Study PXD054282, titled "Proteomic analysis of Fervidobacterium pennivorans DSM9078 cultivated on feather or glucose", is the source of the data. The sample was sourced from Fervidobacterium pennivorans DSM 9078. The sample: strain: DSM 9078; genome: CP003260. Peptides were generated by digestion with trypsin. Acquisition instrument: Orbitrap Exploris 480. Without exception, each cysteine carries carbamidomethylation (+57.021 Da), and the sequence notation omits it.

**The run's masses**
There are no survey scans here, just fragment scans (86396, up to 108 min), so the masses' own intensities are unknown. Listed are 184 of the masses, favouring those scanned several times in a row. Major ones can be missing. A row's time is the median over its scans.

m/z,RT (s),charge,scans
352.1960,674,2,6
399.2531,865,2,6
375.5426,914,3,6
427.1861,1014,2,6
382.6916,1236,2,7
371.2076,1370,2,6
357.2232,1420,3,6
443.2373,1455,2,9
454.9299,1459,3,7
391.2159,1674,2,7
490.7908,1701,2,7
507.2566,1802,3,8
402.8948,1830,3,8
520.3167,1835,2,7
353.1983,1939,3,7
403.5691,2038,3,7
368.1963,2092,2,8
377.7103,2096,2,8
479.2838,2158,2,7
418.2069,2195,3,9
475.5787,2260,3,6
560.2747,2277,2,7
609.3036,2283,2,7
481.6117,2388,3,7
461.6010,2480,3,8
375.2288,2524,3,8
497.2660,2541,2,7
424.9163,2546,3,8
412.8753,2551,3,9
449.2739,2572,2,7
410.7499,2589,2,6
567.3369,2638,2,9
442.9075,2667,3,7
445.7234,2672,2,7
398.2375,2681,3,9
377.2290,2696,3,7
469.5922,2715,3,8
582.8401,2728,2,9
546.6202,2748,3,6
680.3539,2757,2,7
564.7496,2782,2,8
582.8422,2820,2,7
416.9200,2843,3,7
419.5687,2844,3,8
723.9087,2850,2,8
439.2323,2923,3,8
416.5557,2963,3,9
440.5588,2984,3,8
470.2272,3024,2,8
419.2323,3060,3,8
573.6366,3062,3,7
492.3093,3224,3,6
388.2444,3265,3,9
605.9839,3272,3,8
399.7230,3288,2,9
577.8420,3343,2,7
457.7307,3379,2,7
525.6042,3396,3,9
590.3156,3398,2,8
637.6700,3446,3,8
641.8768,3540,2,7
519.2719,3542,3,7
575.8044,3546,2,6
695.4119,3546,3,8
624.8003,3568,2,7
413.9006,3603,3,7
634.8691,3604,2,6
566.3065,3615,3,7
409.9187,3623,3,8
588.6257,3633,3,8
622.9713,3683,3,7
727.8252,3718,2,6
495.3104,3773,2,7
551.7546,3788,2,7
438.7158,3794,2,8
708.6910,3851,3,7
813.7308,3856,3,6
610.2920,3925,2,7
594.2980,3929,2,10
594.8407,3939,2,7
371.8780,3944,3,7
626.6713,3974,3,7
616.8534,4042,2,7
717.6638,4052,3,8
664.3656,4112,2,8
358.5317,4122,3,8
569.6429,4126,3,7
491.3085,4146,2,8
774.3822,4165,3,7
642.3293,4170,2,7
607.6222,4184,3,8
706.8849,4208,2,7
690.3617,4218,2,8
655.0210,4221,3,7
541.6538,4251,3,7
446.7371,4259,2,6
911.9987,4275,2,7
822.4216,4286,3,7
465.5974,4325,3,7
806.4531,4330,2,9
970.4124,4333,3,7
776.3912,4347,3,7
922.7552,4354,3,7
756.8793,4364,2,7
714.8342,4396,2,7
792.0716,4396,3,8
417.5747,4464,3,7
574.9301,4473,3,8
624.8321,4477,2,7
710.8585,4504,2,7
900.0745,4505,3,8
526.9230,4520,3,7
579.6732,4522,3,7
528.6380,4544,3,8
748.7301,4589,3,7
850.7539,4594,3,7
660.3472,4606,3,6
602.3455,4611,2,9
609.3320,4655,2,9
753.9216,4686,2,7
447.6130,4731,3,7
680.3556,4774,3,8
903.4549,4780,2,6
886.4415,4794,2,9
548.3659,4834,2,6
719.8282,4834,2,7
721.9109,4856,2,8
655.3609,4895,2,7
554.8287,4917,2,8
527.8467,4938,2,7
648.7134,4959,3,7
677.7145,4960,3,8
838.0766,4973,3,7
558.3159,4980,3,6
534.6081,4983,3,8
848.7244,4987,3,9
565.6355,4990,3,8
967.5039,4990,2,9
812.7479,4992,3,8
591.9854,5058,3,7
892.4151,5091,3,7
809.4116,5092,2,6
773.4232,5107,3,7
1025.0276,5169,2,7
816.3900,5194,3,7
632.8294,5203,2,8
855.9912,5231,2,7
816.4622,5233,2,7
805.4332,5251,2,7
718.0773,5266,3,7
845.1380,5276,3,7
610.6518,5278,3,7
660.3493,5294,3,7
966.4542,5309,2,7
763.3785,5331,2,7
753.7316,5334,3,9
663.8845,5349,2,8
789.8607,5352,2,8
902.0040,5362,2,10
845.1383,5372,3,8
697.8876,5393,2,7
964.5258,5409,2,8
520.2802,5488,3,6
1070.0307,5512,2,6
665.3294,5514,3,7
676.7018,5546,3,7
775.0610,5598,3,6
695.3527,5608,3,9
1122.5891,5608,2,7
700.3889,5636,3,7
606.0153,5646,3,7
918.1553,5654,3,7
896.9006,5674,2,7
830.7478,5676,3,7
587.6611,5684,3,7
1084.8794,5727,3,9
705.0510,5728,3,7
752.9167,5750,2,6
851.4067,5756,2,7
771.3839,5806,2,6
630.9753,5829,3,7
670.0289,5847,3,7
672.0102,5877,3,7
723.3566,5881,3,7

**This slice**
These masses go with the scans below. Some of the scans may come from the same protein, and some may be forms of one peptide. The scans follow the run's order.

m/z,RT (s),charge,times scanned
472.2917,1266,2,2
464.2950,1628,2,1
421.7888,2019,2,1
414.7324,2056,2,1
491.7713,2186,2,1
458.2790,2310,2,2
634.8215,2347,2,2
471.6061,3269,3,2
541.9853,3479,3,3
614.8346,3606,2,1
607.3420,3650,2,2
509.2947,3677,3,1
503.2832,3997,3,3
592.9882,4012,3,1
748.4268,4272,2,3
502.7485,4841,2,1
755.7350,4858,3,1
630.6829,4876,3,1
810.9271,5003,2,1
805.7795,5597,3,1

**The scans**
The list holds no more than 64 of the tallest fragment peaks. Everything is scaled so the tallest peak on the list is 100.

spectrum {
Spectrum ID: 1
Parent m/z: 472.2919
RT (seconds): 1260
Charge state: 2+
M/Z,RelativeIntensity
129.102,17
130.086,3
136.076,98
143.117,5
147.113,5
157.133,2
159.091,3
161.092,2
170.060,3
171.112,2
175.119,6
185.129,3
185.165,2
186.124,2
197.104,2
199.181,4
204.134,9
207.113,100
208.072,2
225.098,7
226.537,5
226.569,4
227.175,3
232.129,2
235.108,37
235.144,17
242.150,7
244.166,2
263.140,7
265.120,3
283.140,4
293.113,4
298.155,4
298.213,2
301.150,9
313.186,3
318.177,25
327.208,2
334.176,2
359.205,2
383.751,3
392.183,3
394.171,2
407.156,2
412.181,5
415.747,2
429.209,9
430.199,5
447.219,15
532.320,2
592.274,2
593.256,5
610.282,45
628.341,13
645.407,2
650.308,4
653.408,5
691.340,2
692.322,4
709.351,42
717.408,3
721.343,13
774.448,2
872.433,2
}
Best match: ILAVKPM[+15.9949]R
Est. probability: 0.90
Explained peaks: 175.12: y1 | 717.41: y6 | 359.21: y6 2+ | 415.75: y7 2+ | 227.18: b2 | 298.21: b3 | 653.41: y6-CH4SO | 327.21: y6-CH4SO 2+ | 383.75: y7-CH4SO 2+ | 199.18: a2
Probable second peptide in the scan: AYVYENGK (2+, m/z 472.23): 147.11: y1 | 204.13: y2 | 235.11: b2 | 318.18: y3 | 334.18: b3 | 447.22: y4 | 610.28: y5 | 709.35: y6

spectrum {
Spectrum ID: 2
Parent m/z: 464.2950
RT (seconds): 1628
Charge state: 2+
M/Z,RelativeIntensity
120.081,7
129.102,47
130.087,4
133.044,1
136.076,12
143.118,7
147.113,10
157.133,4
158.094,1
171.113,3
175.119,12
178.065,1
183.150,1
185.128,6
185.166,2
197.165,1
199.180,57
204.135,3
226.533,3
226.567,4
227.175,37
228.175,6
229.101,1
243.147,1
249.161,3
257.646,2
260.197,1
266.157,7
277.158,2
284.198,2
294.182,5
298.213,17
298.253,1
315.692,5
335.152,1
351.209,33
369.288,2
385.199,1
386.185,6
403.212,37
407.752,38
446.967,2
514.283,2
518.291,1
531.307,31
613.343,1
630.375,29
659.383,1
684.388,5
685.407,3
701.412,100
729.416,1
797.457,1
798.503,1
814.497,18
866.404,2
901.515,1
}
Compared with scan 1, this peptide measures about 15.99 Da lighter. The peaks in common include that scan's b2, b3 and y1. Moved by the same mass, divided by the ion's charge: that scan's y6 to 701.41, y6 2+ to 351.21, y7 2+ to 407.75.
Best match: ILAVKPMR
Est. probability: 0.99
Explained peaks: 175.12: y1 | 403.21: y3 | 531.31: y4 | 266.16: y4 2+ | 630.38: y5 | 315.69: y5 2+ | 701.41: y6 | 351.21: y6 2+ | 814.50: y7 | 407.75: y7 2+ | 227.18: b2 | 298.21: b3 | 158.09: y1-NH3 | 385.20: y3-H2O | 386.19: y3-NH3 | 514.28: y4-NH3 | 257.65: y4-NH3 2+ | 613.34: y5-NH3 | 684.39: y6-NH3 | 199.18: a2 | 143.12: int AV-CO | 157.13: int LA-CO | 171.11: int AV | 185.13: int LA | 229.10: int PM | 284.20: int LAV

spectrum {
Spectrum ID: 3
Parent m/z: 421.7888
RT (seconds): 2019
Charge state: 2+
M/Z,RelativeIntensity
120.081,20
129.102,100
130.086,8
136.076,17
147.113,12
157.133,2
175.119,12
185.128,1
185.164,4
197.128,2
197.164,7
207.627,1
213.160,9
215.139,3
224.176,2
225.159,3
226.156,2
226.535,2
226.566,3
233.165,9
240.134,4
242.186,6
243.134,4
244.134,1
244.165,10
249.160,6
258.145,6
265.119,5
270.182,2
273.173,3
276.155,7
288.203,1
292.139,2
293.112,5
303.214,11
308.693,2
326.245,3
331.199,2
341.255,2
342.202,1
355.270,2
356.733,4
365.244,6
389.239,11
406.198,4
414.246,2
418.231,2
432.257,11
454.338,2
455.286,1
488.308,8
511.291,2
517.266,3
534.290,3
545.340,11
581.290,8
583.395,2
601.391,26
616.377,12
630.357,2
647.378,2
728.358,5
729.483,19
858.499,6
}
Best match: IKLVLEK
Est. probability: 0.99
Explained peaks: 147.11: y1 | 276.16: y2 | 389.24: y3 | 488.31: y4 | 601.39: y5 | 729.48: y6 | 365.24: y6 2+ | 242.19: b2 | 355.27: b3 | 454.34: b4 | 129.10: y1-H2O | 130.09: y1-NH3 | 258.15: y2-H2O | 356.73: y6-NH3 2+ | 224.18: b2-H2O | 225.16: b2-NH3 | 326.25: int LVL | 341.26: int KLV | 342.20: int VLE | 455.29: int LVLE
Probable second peptide in the scan: KLYELALEKR (3+, m/z 421.59): 175.12: y1 | 303.21: y2 | 432.26: y3 | 534.29: b4 | 545.34: y4 | 616.38: y5 | 647.38: b5 | 858.50: y7

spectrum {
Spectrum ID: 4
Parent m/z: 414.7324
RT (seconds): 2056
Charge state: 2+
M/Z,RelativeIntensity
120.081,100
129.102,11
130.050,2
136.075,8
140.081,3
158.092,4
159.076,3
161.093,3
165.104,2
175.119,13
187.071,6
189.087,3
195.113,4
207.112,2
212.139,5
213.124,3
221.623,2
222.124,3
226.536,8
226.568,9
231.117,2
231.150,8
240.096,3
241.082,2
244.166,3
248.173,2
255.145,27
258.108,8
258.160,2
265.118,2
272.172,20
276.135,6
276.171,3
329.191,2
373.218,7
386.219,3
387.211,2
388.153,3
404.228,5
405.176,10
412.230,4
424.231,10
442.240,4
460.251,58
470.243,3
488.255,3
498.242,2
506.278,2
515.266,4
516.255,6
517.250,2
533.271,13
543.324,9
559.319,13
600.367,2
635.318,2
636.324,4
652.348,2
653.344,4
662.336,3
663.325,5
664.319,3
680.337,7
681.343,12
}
Best match: DAVTGLPR
Est. probability: 0.60
Other candidates: none of these (prob. 0.40)
Explained peaks: 175.12: y1 | 272.17: y2 | 543.32: y5 | 187.07: b2 | 158.09: y1-NH3 | 255.15: y2-NH3 | 636.32: b7-H2O | 159.08: a2
Probable second peptide in the scan: KFQEFVSTPR (3+, m/z 413.56): 276.17: b2 | 373.22: y3 | 404.23: b3 | 460.25: y4 | 533.27: b4 | 559.32: y5 | 680.34: b5

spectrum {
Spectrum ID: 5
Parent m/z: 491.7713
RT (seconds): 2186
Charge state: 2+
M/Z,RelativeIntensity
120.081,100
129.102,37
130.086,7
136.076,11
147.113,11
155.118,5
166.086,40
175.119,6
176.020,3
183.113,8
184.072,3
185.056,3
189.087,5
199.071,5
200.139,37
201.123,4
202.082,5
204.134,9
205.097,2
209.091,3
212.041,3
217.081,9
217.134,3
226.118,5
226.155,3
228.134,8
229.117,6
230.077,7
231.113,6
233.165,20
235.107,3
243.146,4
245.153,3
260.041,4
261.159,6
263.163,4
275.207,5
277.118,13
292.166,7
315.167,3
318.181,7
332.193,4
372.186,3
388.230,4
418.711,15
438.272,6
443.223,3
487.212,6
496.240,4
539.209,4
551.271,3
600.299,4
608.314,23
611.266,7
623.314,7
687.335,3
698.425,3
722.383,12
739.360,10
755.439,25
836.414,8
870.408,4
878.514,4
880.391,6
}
Best match: FIVYQQGK
Est. probability: 0.70
Other candidates: none of these (prob. 0.30)
Explained peaks: 147.11: y1 | 204.13: y2 | 332.19: y3 | 623.31: y5 | 722.38: y6 | 261.16: b2 | 129.10: y1-H2O | 130.09: y1-NH3 | 315.17: y3-NH3 | 443.22: y4-NH3 | 243.15: b2-H2O | 233.17: a2 | 120.08: imm F | 136.08: imm Y

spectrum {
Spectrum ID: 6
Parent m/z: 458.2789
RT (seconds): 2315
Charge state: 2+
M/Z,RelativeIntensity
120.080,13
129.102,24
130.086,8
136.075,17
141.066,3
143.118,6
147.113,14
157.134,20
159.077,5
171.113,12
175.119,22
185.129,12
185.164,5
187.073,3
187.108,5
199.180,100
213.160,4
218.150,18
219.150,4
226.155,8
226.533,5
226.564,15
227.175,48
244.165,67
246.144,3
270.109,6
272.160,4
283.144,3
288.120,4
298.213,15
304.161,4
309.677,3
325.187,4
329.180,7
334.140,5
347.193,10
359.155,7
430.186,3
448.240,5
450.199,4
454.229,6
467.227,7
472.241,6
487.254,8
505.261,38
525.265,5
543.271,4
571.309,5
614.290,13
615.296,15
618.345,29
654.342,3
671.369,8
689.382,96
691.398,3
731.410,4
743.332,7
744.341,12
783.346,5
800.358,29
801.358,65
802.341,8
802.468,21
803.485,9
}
Best match: ILAIGTEAK
Est. probability: 0.99
Explained peaks: 147.11: y1 | 218.15: y2 | 347.19: y3 | 448.24: y4 | 505.26: y5 | 618.35: y6 | 309.68: y6 2+ | 689.38: y7 | 802.47: y8 | 227.18: b2 | 298.21: b3 | 129.10: y1-H2O | 130.09: y1-NH3 | 329.18: y3-H2O | 487.25: y5-H2O | 671.37: y7-H2O | 199.18: a2 | 141.07: int GT-H2O | 157.13: int LA-CO | 159.08: int GT | 185.13: int LA | 270.11: int GTE-H2O | 272.16: int IGT | 288.12: int GTE | 359.16: int GTEA
Probable second peptide in the scan: IGEFYER (2+, m/z 457.22): 171.11: b2 | 175.12: y1 | 304.16: y2 | 467.23: y3 | 614.29: y4 | 743.33: y5 | 800.36: y6

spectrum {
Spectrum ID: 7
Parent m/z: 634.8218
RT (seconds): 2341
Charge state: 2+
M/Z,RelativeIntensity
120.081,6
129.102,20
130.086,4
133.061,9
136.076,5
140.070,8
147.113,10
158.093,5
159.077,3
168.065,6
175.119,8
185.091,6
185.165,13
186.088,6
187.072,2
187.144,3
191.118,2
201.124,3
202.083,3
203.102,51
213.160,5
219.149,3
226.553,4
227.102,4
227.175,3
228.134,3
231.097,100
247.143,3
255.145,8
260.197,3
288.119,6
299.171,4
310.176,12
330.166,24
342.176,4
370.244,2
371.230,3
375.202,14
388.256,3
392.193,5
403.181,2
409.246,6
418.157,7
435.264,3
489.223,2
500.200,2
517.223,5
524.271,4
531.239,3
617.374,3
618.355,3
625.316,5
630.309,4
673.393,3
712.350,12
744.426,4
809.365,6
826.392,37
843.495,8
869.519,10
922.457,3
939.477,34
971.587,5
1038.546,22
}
Best match: TEVINSTDVYK
Est. probability: 0.99
Explained peaks: 147.11: y1 | 310.18: y2 | 409.25: y3 | 524.27: y4 | 625.32: y5 | 712.35: y6 | 826.39: y7 | 939.48: y8 | 1038.55: y9 | 231.10: b2 | 330.17: b3 | 129.10: y1-H2O | 130.09: y1-NH3 | 809.37: y7-NH3 | 922.46: y8-NH3 | 203.10: a2 | 185.17: int VI-CO | 202.08: int NS | 213.16: int VI | 228.13: int IN | 403.18: int STDV | 418.16: int NSTD | 136.08: imm Y

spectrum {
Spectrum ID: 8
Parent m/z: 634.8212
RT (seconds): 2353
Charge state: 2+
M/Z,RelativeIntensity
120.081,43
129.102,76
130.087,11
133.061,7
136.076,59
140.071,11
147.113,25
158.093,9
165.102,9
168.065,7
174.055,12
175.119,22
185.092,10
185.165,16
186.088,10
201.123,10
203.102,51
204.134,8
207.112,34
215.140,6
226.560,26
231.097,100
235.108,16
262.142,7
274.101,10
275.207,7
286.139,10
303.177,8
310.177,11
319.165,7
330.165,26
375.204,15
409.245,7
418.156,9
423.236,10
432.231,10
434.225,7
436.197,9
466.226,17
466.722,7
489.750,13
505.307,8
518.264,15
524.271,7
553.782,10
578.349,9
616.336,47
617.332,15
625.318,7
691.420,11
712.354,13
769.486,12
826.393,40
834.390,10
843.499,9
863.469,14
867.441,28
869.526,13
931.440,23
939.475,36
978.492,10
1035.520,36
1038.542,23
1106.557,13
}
The same precursor as scan 7 and at about the same time. Shared peaks include scan 7's y2, y3, y4, y5, y6, y7, y8 and y9.
Best match: TEVINSTDVYK
Est. probability: 0.99
Explained peaks: 147.11: y1 | 310.18: y2 | 409.25: y3 | 524.27: y4 | 625.32: y5 | 712.35: y6 | 826.39: y7 | 939.48: y8 | 1038.54: y9 | 231.10: b2 | 330.17: b3 | 129.10: y1-H2O | 130.09: y1-NH3 | 203.10: a2 | 418.16: int NSTD | 136.08: imm Y

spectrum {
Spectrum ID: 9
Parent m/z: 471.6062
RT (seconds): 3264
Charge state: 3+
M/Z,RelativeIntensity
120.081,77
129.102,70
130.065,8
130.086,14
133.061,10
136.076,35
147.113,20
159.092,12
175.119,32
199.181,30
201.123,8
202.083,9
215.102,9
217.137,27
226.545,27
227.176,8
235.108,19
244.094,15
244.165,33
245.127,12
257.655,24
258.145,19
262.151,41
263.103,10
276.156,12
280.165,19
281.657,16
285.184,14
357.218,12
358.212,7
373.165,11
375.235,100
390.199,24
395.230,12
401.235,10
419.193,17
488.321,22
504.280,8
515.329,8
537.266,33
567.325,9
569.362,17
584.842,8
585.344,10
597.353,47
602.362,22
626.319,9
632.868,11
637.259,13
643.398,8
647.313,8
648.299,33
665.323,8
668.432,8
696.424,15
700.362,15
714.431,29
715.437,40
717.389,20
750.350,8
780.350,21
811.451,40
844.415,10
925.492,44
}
Best match: MIRPVVDNIISR
Est. probability: 0.99
Explained peaks: 175.12: y1 | 262.15: y2 | 375.24: y3 | 488.32: y4 | 602.36: y5 | 717.39: y6 | 584.84: y10 2+ | 401.24: b3 | 201.12: b3 2+ | 597.35: b5 | 696.42: b6 | 811.45: b7 | 925.49: b8 | 245.13: y2-NH3 | 358.21: y3-NH3 | 700.36: y6-NH3 | 632.87: y11-NH3 2+ | 567.33: b10-H2O 2+ | 217.14: a2 | 569.36: a5 | 668.43: a6 | 585.34: y10 2+ M+1
Probable second peptide in the scan: IKDFMDQFNEK (3+, m/z 472.23): 147.11: y1 | 276.16: y2 | 390.20: y3 | 504.28: b4 | 537.27: y4 | 665.32: y5 | 750.35: b6 | 780.35: y6

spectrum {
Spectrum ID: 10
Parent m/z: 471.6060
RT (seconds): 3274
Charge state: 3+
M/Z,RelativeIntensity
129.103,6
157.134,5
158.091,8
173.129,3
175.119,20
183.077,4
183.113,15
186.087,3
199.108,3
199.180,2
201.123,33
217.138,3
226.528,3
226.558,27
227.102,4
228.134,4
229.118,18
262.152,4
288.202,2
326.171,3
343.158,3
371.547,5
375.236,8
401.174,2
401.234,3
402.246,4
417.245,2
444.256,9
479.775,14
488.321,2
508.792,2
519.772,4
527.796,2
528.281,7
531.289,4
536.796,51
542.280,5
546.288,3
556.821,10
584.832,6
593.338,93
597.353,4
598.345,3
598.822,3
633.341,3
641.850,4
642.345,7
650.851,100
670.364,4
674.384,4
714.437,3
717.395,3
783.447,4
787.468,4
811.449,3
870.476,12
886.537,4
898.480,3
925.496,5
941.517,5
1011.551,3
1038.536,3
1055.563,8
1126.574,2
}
The same precursor as scan 9 and at about the same time. Recurring here: scan 9's b5, b7, b8, y1, y2, y3, y4 and y6.
Best match: MIRPVVDNIISR
Est. probability: 0.99
Explained peaks: 175.12: y1 | 262.15: y2 | 375.24: y3 | 488.32: y4 | 717.40: y6 | 401.23: b3 | 201.12: b3 2+ | 597.35: b5 | 811.45: b7 | 925.50: b8 | 158.09: y1-NH3 | 217.14: a2
Probable second peptide in the scan: EATPEVIKELER (3+, m/z 471.92): 417.25: y3 | 546.29: y4 | 674.38: y5 | 787.47: y6 | 886.54: y7

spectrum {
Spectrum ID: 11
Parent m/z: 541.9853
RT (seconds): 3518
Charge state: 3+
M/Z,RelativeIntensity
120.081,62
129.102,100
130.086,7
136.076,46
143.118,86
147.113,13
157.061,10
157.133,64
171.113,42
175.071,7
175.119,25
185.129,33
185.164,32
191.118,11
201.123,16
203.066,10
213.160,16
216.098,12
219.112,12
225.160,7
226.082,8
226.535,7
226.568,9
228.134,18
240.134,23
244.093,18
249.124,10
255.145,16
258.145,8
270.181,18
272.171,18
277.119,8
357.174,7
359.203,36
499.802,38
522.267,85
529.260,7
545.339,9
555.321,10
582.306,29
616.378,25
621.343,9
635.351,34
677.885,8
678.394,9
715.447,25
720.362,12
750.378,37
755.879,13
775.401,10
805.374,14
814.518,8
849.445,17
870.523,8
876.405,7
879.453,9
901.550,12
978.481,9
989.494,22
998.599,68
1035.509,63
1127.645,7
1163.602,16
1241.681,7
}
Best match: GIVLNEPSVVAIERK
Est. probability: 0.99
Explained peaks: 147.11: y1 | 545.34: y4 | 616.38: y5 | 715.45: y6 | 814.52: y7 | 901.55: y8 | 998.60: y9 | 499.80: y9 2+ | 1127.65: y10 | 1241.68: y11 | 621.34: y11 2+ | 677.89: y12 2+ | 171.11: b2 | 270.18: b3 | 129.10: y1-H2O | 130.09: y1-NH3 | 555.32: y10-H2O 2+ | 143.12: a2 | 357.17: int LNE
Probable second peptide in the scan: LAFEKGEVDIYSPR (3+, m/z 541.95): 175.12: y1 | 185.13: b2 | 272.17: y2 | 359.20: y3 | 522.27: y4 | 635.35: y5 | 750.38: y6 | 775.40: b7 | 849.45: y7 | 989.49: b9 | 1035.51: y9 | 1163.60: y10

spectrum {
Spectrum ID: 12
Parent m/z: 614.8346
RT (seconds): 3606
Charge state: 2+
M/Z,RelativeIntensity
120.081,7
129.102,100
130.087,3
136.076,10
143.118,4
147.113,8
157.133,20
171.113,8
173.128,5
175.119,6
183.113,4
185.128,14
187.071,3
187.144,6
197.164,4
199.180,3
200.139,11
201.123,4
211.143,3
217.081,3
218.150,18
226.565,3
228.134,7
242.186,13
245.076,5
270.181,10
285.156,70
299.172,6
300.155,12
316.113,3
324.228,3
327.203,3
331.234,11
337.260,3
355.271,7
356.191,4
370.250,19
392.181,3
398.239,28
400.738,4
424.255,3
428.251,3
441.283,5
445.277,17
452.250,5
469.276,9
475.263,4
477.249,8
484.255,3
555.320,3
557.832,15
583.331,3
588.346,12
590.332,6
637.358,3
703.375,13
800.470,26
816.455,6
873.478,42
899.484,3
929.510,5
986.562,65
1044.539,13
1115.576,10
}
Best match: IADEPLLCVAK
Est. probability: 0.99
Explained peaks: 147.11: y1 | 218.15: y2 | 477.25: y4 | 590.33: y5 | 800.47: y7 | 400.74: y7 2+ | 929.51: y8 | 1044.54: y9 | 1115.58: y10 | 185.13: b2 | 300.16: b3 | 129.10: y1-H2O | 130.09: y1-NH3 | 200.14: y2-H2O | 201.12: y2-NH3 | 157.13: a2 | 316.11: int ADE | 324.23: int PLL | 484.26: int PLLC | 583.33: int PLLCV

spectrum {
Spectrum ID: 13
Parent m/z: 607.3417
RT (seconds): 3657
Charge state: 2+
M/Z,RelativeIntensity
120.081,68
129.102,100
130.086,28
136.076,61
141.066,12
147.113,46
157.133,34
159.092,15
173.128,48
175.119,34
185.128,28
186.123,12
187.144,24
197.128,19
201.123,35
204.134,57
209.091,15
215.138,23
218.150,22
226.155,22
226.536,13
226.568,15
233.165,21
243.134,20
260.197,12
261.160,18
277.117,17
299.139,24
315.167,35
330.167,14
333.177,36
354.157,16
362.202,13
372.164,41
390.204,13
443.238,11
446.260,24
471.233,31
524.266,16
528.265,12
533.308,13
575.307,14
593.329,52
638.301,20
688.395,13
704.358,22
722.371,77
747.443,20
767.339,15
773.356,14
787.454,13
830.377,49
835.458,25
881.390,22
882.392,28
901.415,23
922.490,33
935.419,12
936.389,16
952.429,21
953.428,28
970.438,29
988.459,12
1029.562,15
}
Best match: LAGNALDDAIIK
Est. probability: 0.90
Explained peaks: 147.11: y1 | 260.20: y2 | 787.45: y7 | 1029.56: y10 | 185.13: b2 | 129.10: y1-H2O | 130.09: y1-NH3 | 157.13: a2
Probable second peptide in the scan: FSHVSTGGGASLEFLEGK (3+, m/z 608.30): 204.13: y2 | 333.18: y3 | 372.16: b3 | 446.26: y4 | 471.23: b4 | 593.33: y5 | 722.37: y6 | 773.36: b8 | 830.38: b9 | 835.46: y7 | 901.42: b10 | 922.49: y8

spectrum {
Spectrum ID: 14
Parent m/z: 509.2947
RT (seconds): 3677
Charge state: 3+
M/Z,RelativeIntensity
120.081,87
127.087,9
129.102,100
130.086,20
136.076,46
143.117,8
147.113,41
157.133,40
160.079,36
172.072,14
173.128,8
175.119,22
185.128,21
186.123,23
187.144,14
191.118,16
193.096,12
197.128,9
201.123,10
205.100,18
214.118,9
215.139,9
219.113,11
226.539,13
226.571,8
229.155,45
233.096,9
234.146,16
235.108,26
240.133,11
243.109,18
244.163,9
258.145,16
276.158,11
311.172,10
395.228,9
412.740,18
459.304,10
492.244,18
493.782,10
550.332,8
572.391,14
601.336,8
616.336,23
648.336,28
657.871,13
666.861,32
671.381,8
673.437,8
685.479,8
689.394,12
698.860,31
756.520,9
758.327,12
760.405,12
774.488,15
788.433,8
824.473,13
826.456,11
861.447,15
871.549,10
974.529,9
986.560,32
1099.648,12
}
Compared with scan 13, the neutral mass is about 312.19 Da heavier. The peaks in common include scan 13's b2. Shifted by that mass: scan 13's y1 to 459.30 (y4 here), y2 to 572.39 (y5 here), y7 to 1099.65 (y10 here).
Best match: LAGNALDDAIIKGVR
Est. probability: 0.99
Explained peaks: 175.12: y1 | 459.30: y4 | 572.39: y5 | 685.48: y6 | 756.52: y7 | 871.55: y8 | 986.56: y9 | 493.78: y9 2+ | 1099.65: y10 | 550.33: y10 2+ | 671.38: y13 2+ | 185.13: b2 | 157.13: a2

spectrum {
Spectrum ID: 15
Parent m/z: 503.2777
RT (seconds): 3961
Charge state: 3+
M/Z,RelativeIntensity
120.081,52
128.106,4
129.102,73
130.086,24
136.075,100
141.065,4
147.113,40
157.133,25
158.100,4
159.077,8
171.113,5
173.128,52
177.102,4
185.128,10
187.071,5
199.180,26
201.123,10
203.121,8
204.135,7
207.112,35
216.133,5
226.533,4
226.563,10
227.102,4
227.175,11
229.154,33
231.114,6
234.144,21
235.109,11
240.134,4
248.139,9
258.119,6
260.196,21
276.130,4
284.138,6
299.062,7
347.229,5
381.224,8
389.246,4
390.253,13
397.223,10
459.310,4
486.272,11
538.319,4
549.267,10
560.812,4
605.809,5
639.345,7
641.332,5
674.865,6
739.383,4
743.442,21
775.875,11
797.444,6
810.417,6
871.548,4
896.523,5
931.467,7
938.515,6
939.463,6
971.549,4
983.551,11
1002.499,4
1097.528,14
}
Against scan 6, this peptide measures about 592.27 Da heavier. Recurring here: that scan's b2 and y1. Shifted by that mass, divided by the ion's charge: scan 6's y2 to 810.42 (y7 here), y3 to 939.46 (y8 here), y5 to 1097.53 (y10 here), y6 2+ to 605.81 (y11 2+ here).
Best match: ILAIGTEAKEMFGK
Est. probability: 0.99
Explained peaks: 147.11: y1 | 204.14: y2 | 739.38: y6 | 810.42: y7 | 939.46: y8 | 1097.53: y10 | 549.27: y10 2+ | 605.81: y11 2+ | 641.33: y12 2+ | 227.18: b2 | 129.10: y1-H2O | 130.09: y1-NH3 | 199.18: a2 | 120.08: imm F

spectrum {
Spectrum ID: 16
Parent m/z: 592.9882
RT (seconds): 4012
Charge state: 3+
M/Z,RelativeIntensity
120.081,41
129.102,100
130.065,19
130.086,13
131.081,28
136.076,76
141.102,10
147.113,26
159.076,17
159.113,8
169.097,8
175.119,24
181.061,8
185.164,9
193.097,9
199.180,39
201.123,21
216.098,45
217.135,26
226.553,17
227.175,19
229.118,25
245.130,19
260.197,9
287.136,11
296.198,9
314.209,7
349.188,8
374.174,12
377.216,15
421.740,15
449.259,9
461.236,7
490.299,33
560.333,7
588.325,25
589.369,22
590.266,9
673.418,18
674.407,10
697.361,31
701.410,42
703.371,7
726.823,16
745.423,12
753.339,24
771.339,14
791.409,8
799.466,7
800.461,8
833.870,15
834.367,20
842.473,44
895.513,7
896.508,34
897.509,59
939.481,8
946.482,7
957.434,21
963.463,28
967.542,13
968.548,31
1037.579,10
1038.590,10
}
Best match: RNFGLLIGDTTAEEIK
Est. probability: 0.90
Explained peaks: 147.11: y1 | 260.20: y2 | 791.41: y7 | 963.46: y9 | 588.33: b5 | 701.41: b6 | 129.10: y1-H2O | 130.09: y1-NH3 | 229.12: b4-H2O 2+ | 560.33: a5 | 673.42: a6 | 120.08: imm F

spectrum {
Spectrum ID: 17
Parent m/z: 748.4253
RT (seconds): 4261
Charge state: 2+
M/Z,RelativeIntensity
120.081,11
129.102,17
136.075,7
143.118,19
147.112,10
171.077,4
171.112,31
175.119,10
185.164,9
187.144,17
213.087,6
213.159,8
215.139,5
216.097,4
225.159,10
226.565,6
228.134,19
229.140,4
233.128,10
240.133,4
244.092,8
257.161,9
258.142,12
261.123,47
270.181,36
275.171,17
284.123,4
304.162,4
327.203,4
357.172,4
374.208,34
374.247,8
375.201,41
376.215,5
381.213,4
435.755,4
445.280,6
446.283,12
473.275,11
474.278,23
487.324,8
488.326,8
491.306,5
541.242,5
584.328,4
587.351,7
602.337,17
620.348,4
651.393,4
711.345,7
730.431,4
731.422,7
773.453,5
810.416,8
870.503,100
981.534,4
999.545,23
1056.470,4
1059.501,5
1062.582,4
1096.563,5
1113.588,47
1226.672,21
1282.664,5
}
Against scan 11, the neutral mass is about 128.10 Da lighter. Shared peaks include that scan's b2 and b3. Moved by the same mass, divided by the ion's charge: scan 11's y6 to 587.35 (y5 here), y8 to 773.45 (y7 here), y9 to 870.50 (y8 here), y9 2+ to 435.76 (y8 2+ here), y10 to 999.55 (y9 here).
Best match: GIVLNEPSVVAIER
Est. probability: 0.99
Explained peaks: 175.12: y1 | 304.16: y2 | 587.35: y5 | 773.45: y7 | 870.50: y8 | 435.76: y8 2+ | 999.55: y9 | 1113.59: y10 | 1226.67: y11 | 171.11: b2 | 270.18: b3 | 981.53: y9-H2O | 1096.56: y10-NH3 | 1062.58: b11-NH3 | 143.12: a2 | 327.20: int VLN

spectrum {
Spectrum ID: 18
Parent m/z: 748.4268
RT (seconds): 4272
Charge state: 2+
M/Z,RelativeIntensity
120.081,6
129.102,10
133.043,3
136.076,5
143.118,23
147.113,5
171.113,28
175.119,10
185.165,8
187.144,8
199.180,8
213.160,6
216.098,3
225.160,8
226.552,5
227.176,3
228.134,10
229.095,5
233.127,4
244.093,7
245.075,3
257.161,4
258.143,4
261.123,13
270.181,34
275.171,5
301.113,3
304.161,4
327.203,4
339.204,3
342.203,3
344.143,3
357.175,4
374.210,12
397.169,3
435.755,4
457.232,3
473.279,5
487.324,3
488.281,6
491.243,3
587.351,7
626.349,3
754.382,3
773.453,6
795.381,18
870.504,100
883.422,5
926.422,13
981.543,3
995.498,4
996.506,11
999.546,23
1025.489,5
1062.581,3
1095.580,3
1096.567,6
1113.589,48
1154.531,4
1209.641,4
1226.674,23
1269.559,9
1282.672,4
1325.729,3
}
Same precursor as scan 17 and at about the same time. The peaks in common include that scan's y2, y5, y7, y8, y8 2+, y9, y10 and y11.
Best match: GIVLNEPSVVAIER
Est. probability: 0.99
Explained peaks: 175.12: y1 | 304.16: y2 | 488.28: y4 | 587.35: y5 | 773.45: y7 | 870.50: y8 | 435.76: y8 2+ | 999.55: y9 | 1113.59: y10 | 1226.67: y11 | 1325.73: y12 | 171.11: b2 | 270.18: b3 | 626.35: b6 | 981.54: y9-H2O | 1095.58: y10-H2O | 1096.57: y10-NH3 | 1209.64: y11-NH3 | 1062.58: b11-NH3 | 143.12: a2 | 185.17: int IV-CO | 213.16: int IV | 216.10: int NE-CO | 228.13: int LN | 244.09: int NE | 327.20: int VLN | 357.18: int LNE
Probable second peptide in the scan: ILDEVMPYCVTR (2+, m/z 748.37): 227.18: b2 | 342.20: b3 | 795.38: y6 | 926.42: y7 | 1025.49: y8 | 1154.53: y9 | 1269.56: y10

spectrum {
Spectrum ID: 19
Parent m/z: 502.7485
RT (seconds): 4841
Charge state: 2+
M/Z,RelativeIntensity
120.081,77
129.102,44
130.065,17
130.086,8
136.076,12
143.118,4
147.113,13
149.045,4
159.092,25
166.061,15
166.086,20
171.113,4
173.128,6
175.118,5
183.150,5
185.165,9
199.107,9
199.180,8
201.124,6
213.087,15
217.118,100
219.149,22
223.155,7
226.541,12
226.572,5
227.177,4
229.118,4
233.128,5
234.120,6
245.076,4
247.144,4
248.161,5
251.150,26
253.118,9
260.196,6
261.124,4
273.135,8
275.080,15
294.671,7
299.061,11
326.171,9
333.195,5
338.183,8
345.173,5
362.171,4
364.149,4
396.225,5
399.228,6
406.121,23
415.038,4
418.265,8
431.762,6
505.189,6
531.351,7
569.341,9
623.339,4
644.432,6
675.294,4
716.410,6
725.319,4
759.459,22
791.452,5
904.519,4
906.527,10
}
Best match: CNMVIGIPT
Est. probability: 0.98
Explained peaks: 217.12: y2 | 275.08: b2 | 406.12: b3 | 505.19: b4 | 675.29: b6 | 199.11: y2-H2O

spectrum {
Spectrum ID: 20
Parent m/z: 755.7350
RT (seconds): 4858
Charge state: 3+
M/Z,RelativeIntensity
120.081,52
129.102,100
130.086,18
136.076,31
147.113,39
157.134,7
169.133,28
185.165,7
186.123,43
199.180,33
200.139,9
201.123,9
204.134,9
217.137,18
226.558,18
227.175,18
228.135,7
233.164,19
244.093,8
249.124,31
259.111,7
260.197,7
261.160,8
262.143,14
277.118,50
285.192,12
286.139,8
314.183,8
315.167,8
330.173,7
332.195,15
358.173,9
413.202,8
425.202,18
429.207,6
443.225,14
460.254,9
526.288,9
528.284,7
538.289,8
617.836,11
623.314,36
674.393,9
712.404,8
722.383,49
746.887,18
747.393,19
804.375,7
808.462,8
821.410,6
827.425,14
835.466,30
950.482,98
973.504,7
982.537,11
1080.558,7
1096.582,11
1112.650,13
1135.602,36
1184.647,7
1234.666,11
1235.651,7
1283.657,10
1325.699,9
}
Best match: AKNDLGIDLGTANFIVYQQGK
Est. probability: 0.99
Explained peaks: 147.11: y1 | 204.13: y2 | 332.20: y3 | 460.25: y4 | 623.31: y5 | 722.38: y6 | 835.47: y7 | 982.54: y8 | 1096.58: y9 | 1325.70: y12 | 200.14: b2 | 314.18: b3 | 429.21: b4 | 712.40: b7 | 827.43: b8 | 1283.66: b13 | 129.10: y1-H2O | 130.09: y1-NH3 | 186.12: y2-H2O | 315.17: y3-NH3 | 443.23: y4-NH3 | 1080.56: b11-H2O | 286.14: int DLG | 358.17: int KND | 120.08: imm F | 136.08: imm Y

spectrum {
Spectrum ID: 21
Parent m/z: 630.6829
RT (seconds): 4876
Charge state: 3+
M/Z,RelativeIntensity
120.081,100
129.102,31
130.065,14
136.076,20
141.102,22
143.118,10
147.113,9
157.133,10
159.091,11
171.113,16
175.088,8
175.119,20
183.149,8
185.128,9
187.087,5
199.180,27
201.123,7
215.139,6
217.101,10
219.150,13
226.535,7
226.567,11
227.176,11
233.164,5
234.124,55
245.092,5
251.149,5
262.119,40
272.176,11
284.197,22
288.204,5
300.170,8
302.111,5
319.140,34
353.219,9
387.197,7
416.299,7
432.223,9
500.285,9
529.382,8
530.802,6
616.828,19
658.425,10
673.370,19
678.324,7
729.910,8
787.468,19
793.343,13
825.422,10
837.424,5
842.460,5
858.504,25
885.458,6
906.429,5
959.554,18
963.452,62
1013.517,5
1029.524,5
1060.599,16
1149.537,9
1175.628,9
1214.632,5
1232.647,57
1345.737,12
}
Best match: NFGLLIGDTTAEEIKIR
Est. probability: 0.99
Explained peaks: 175.12: y1 | 288.20: y2 | 416.30: y3 | 529.38: y4 | 658.43: y5 | 787.47: y6 | 858.50: y7 | 959.55: y8 | 1060.60: y9 | 530.80: y9 2+ | 1175.63: y10 | 1232.65: y11 | 616.83: y11 2+ | 1345.74: y12 | 673.37: y12 2+ | 729.91: y13 2+ | 262.12: b2 | 319.14: b3 | 432.22: b4 | 1214.63: y11-H2O | 245.09: b2-NH3 | 302.11: b3-NH3 | 234.12: a2 | 143.12: int GL-CO | 171.11: int GL | 199.18: int LL-CO | 227.18: int LL | 284.20: int GLL | 120.08: imm F

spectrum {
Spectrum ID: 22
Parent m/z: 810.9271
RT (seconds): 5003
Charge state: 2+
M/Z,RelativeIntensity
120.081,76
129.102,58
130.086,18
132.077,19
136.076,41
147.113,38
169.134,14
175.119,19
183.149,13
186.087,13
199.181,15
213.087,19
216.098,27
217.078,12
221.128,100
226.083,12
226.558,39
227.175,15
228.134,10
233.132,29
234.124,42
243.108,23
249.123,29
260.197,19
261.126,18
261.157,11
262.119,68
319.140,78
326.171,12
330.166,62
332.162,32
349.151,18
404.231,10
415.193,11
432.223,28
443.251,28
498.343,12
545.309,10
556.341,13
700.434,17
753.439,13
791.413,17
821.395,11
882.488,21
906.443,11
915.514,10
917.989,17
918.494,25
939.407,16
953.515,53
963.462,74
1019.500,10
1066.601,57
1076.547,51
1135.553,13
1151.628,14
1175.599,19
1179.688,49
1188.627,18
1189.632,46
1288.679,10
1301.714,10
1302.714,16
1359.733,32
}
Compared with scan 16, this peptide measures about 156.10 Da lighter. Shared peaks include that scan's y1, y2, y7 and y9. Moved by the same mass: that scan's b5 to 432.22 (b4 here), b6 to 545.31 (b5 here).
Best match: NFGLLIGDTTAEEIK
Est. probability: 0.99
Explained peaks: 147.11: y1 | 260.20: y2 | 791.41: y7 | 906.44: y8 | 963.46: y9 | 1076.55: y10 | 1189.63: y11 | 1302.71: y12 | 1359.73: y13 | 262.12: b2 | 319.14: b3 | 432.22: b4 | 545.31: b5 | 129.10: y1-H2O | 130.09: y1-NH3 | 415.19: b4-NH3 | 234.12: a2 | 404.23: a4 | 120.08: imm F

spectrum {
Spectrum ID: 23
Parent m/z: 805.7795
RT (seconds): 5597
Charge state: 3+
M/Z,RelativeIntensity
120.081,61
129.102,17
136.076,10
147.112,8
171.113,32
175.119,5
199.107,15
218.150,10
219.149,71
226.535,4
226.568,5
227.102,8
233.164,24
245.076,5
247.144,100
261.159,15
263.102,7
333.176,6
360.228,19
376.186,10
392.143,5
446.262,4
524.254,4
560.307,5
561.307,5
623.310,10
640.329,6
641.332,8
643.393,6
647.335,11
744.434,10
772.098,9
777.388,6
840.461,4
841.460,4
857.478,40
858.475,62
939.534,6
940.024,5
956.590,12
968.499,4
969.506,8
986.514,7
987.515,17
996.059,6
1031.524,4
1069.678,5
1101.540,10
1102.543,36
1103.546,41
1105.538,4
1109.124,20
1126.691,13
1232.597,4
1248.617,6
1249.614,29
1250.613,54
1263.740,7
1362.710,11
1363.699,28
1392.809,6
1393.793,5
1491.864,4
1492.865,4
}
Best match: TPPELSADIVEHGIVLTGGGALLR
Est. probability: 0.90
Explained peaks: 175.12: y1 | 643.39: y7 | 744.43: y8 | 956.59: y10 | 1069.68: y11 | 1126.69: y12 | 1263.74: y13 | 1392.81: y14 | 1491.86: y15 | 939.53: y19 2+ | 996.06: y20 2+ | 1109.12: y22 2+ | 772.10: y23 3+ | 199.11: b2 | 171.11: a2 | 1492.87: y15 M+1

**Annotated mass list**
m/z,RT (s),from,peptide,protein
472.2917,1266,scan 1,ILAVKPM[+15.9949]R,mreB
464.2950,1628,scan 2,ILAVKPMR,mreB
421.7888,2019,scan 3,IKLVLEK,mreB
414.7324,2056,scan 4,DAVTGLPR (uncertain),"mreB, if the peptide is right"
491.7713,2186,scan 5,FIVYQQGK (uncertain),"mreB, if the peptide is right"
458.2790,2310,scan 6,ILAIGTEAK,mreB
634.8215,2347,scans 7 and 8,TEVINSTDVYK,mreB
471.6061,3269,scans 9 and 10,MIRPVVDNIISR,mreB
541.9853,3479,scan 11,GIVLNEPSVVAIERK,mreB
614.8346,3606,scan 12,IADEPLLCVAK,mreB
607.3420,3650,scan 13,LAGNALDDAIIK,mreB
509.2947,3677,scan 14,LAGNALDDAIIKGVR,mreB
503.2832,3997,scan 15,ILAIGTEAKEMFGK,mreB
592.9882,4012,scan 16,RNFGLLIGDTTAEEIK,mreB
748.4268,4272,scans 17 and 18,GIVLNEPSVVAIER,mreB
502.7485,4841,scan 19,CNMVIGIPT,mreB
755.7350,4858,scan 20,AKNDLGIDLGTANFIVYQQGK,mreB
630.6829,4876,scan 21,NFGLLIGDTTAEEIKIR,mreB
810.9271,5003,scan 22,NFGLLIGDTTAEEIK,mreB
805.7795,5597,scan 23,TPPELSADIVEHGIVLTGGGALLR,mreB

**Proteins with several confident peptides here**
- Scans 1, 2, 3, 6, 7, 8, 9, 10, 11, 12, 13, 14, 15, 16, 17, 18, 19, 20, 21, 22 and 23: 17 peptides of Cell shape-determining protein MreB (mreB, H9UD07). These scans cover residues 2-37, 41-54, 60-67, 96-104, 177-209, 236-289 and 305-315 of its 336 residues. Scans 4 and 5 may belong here too.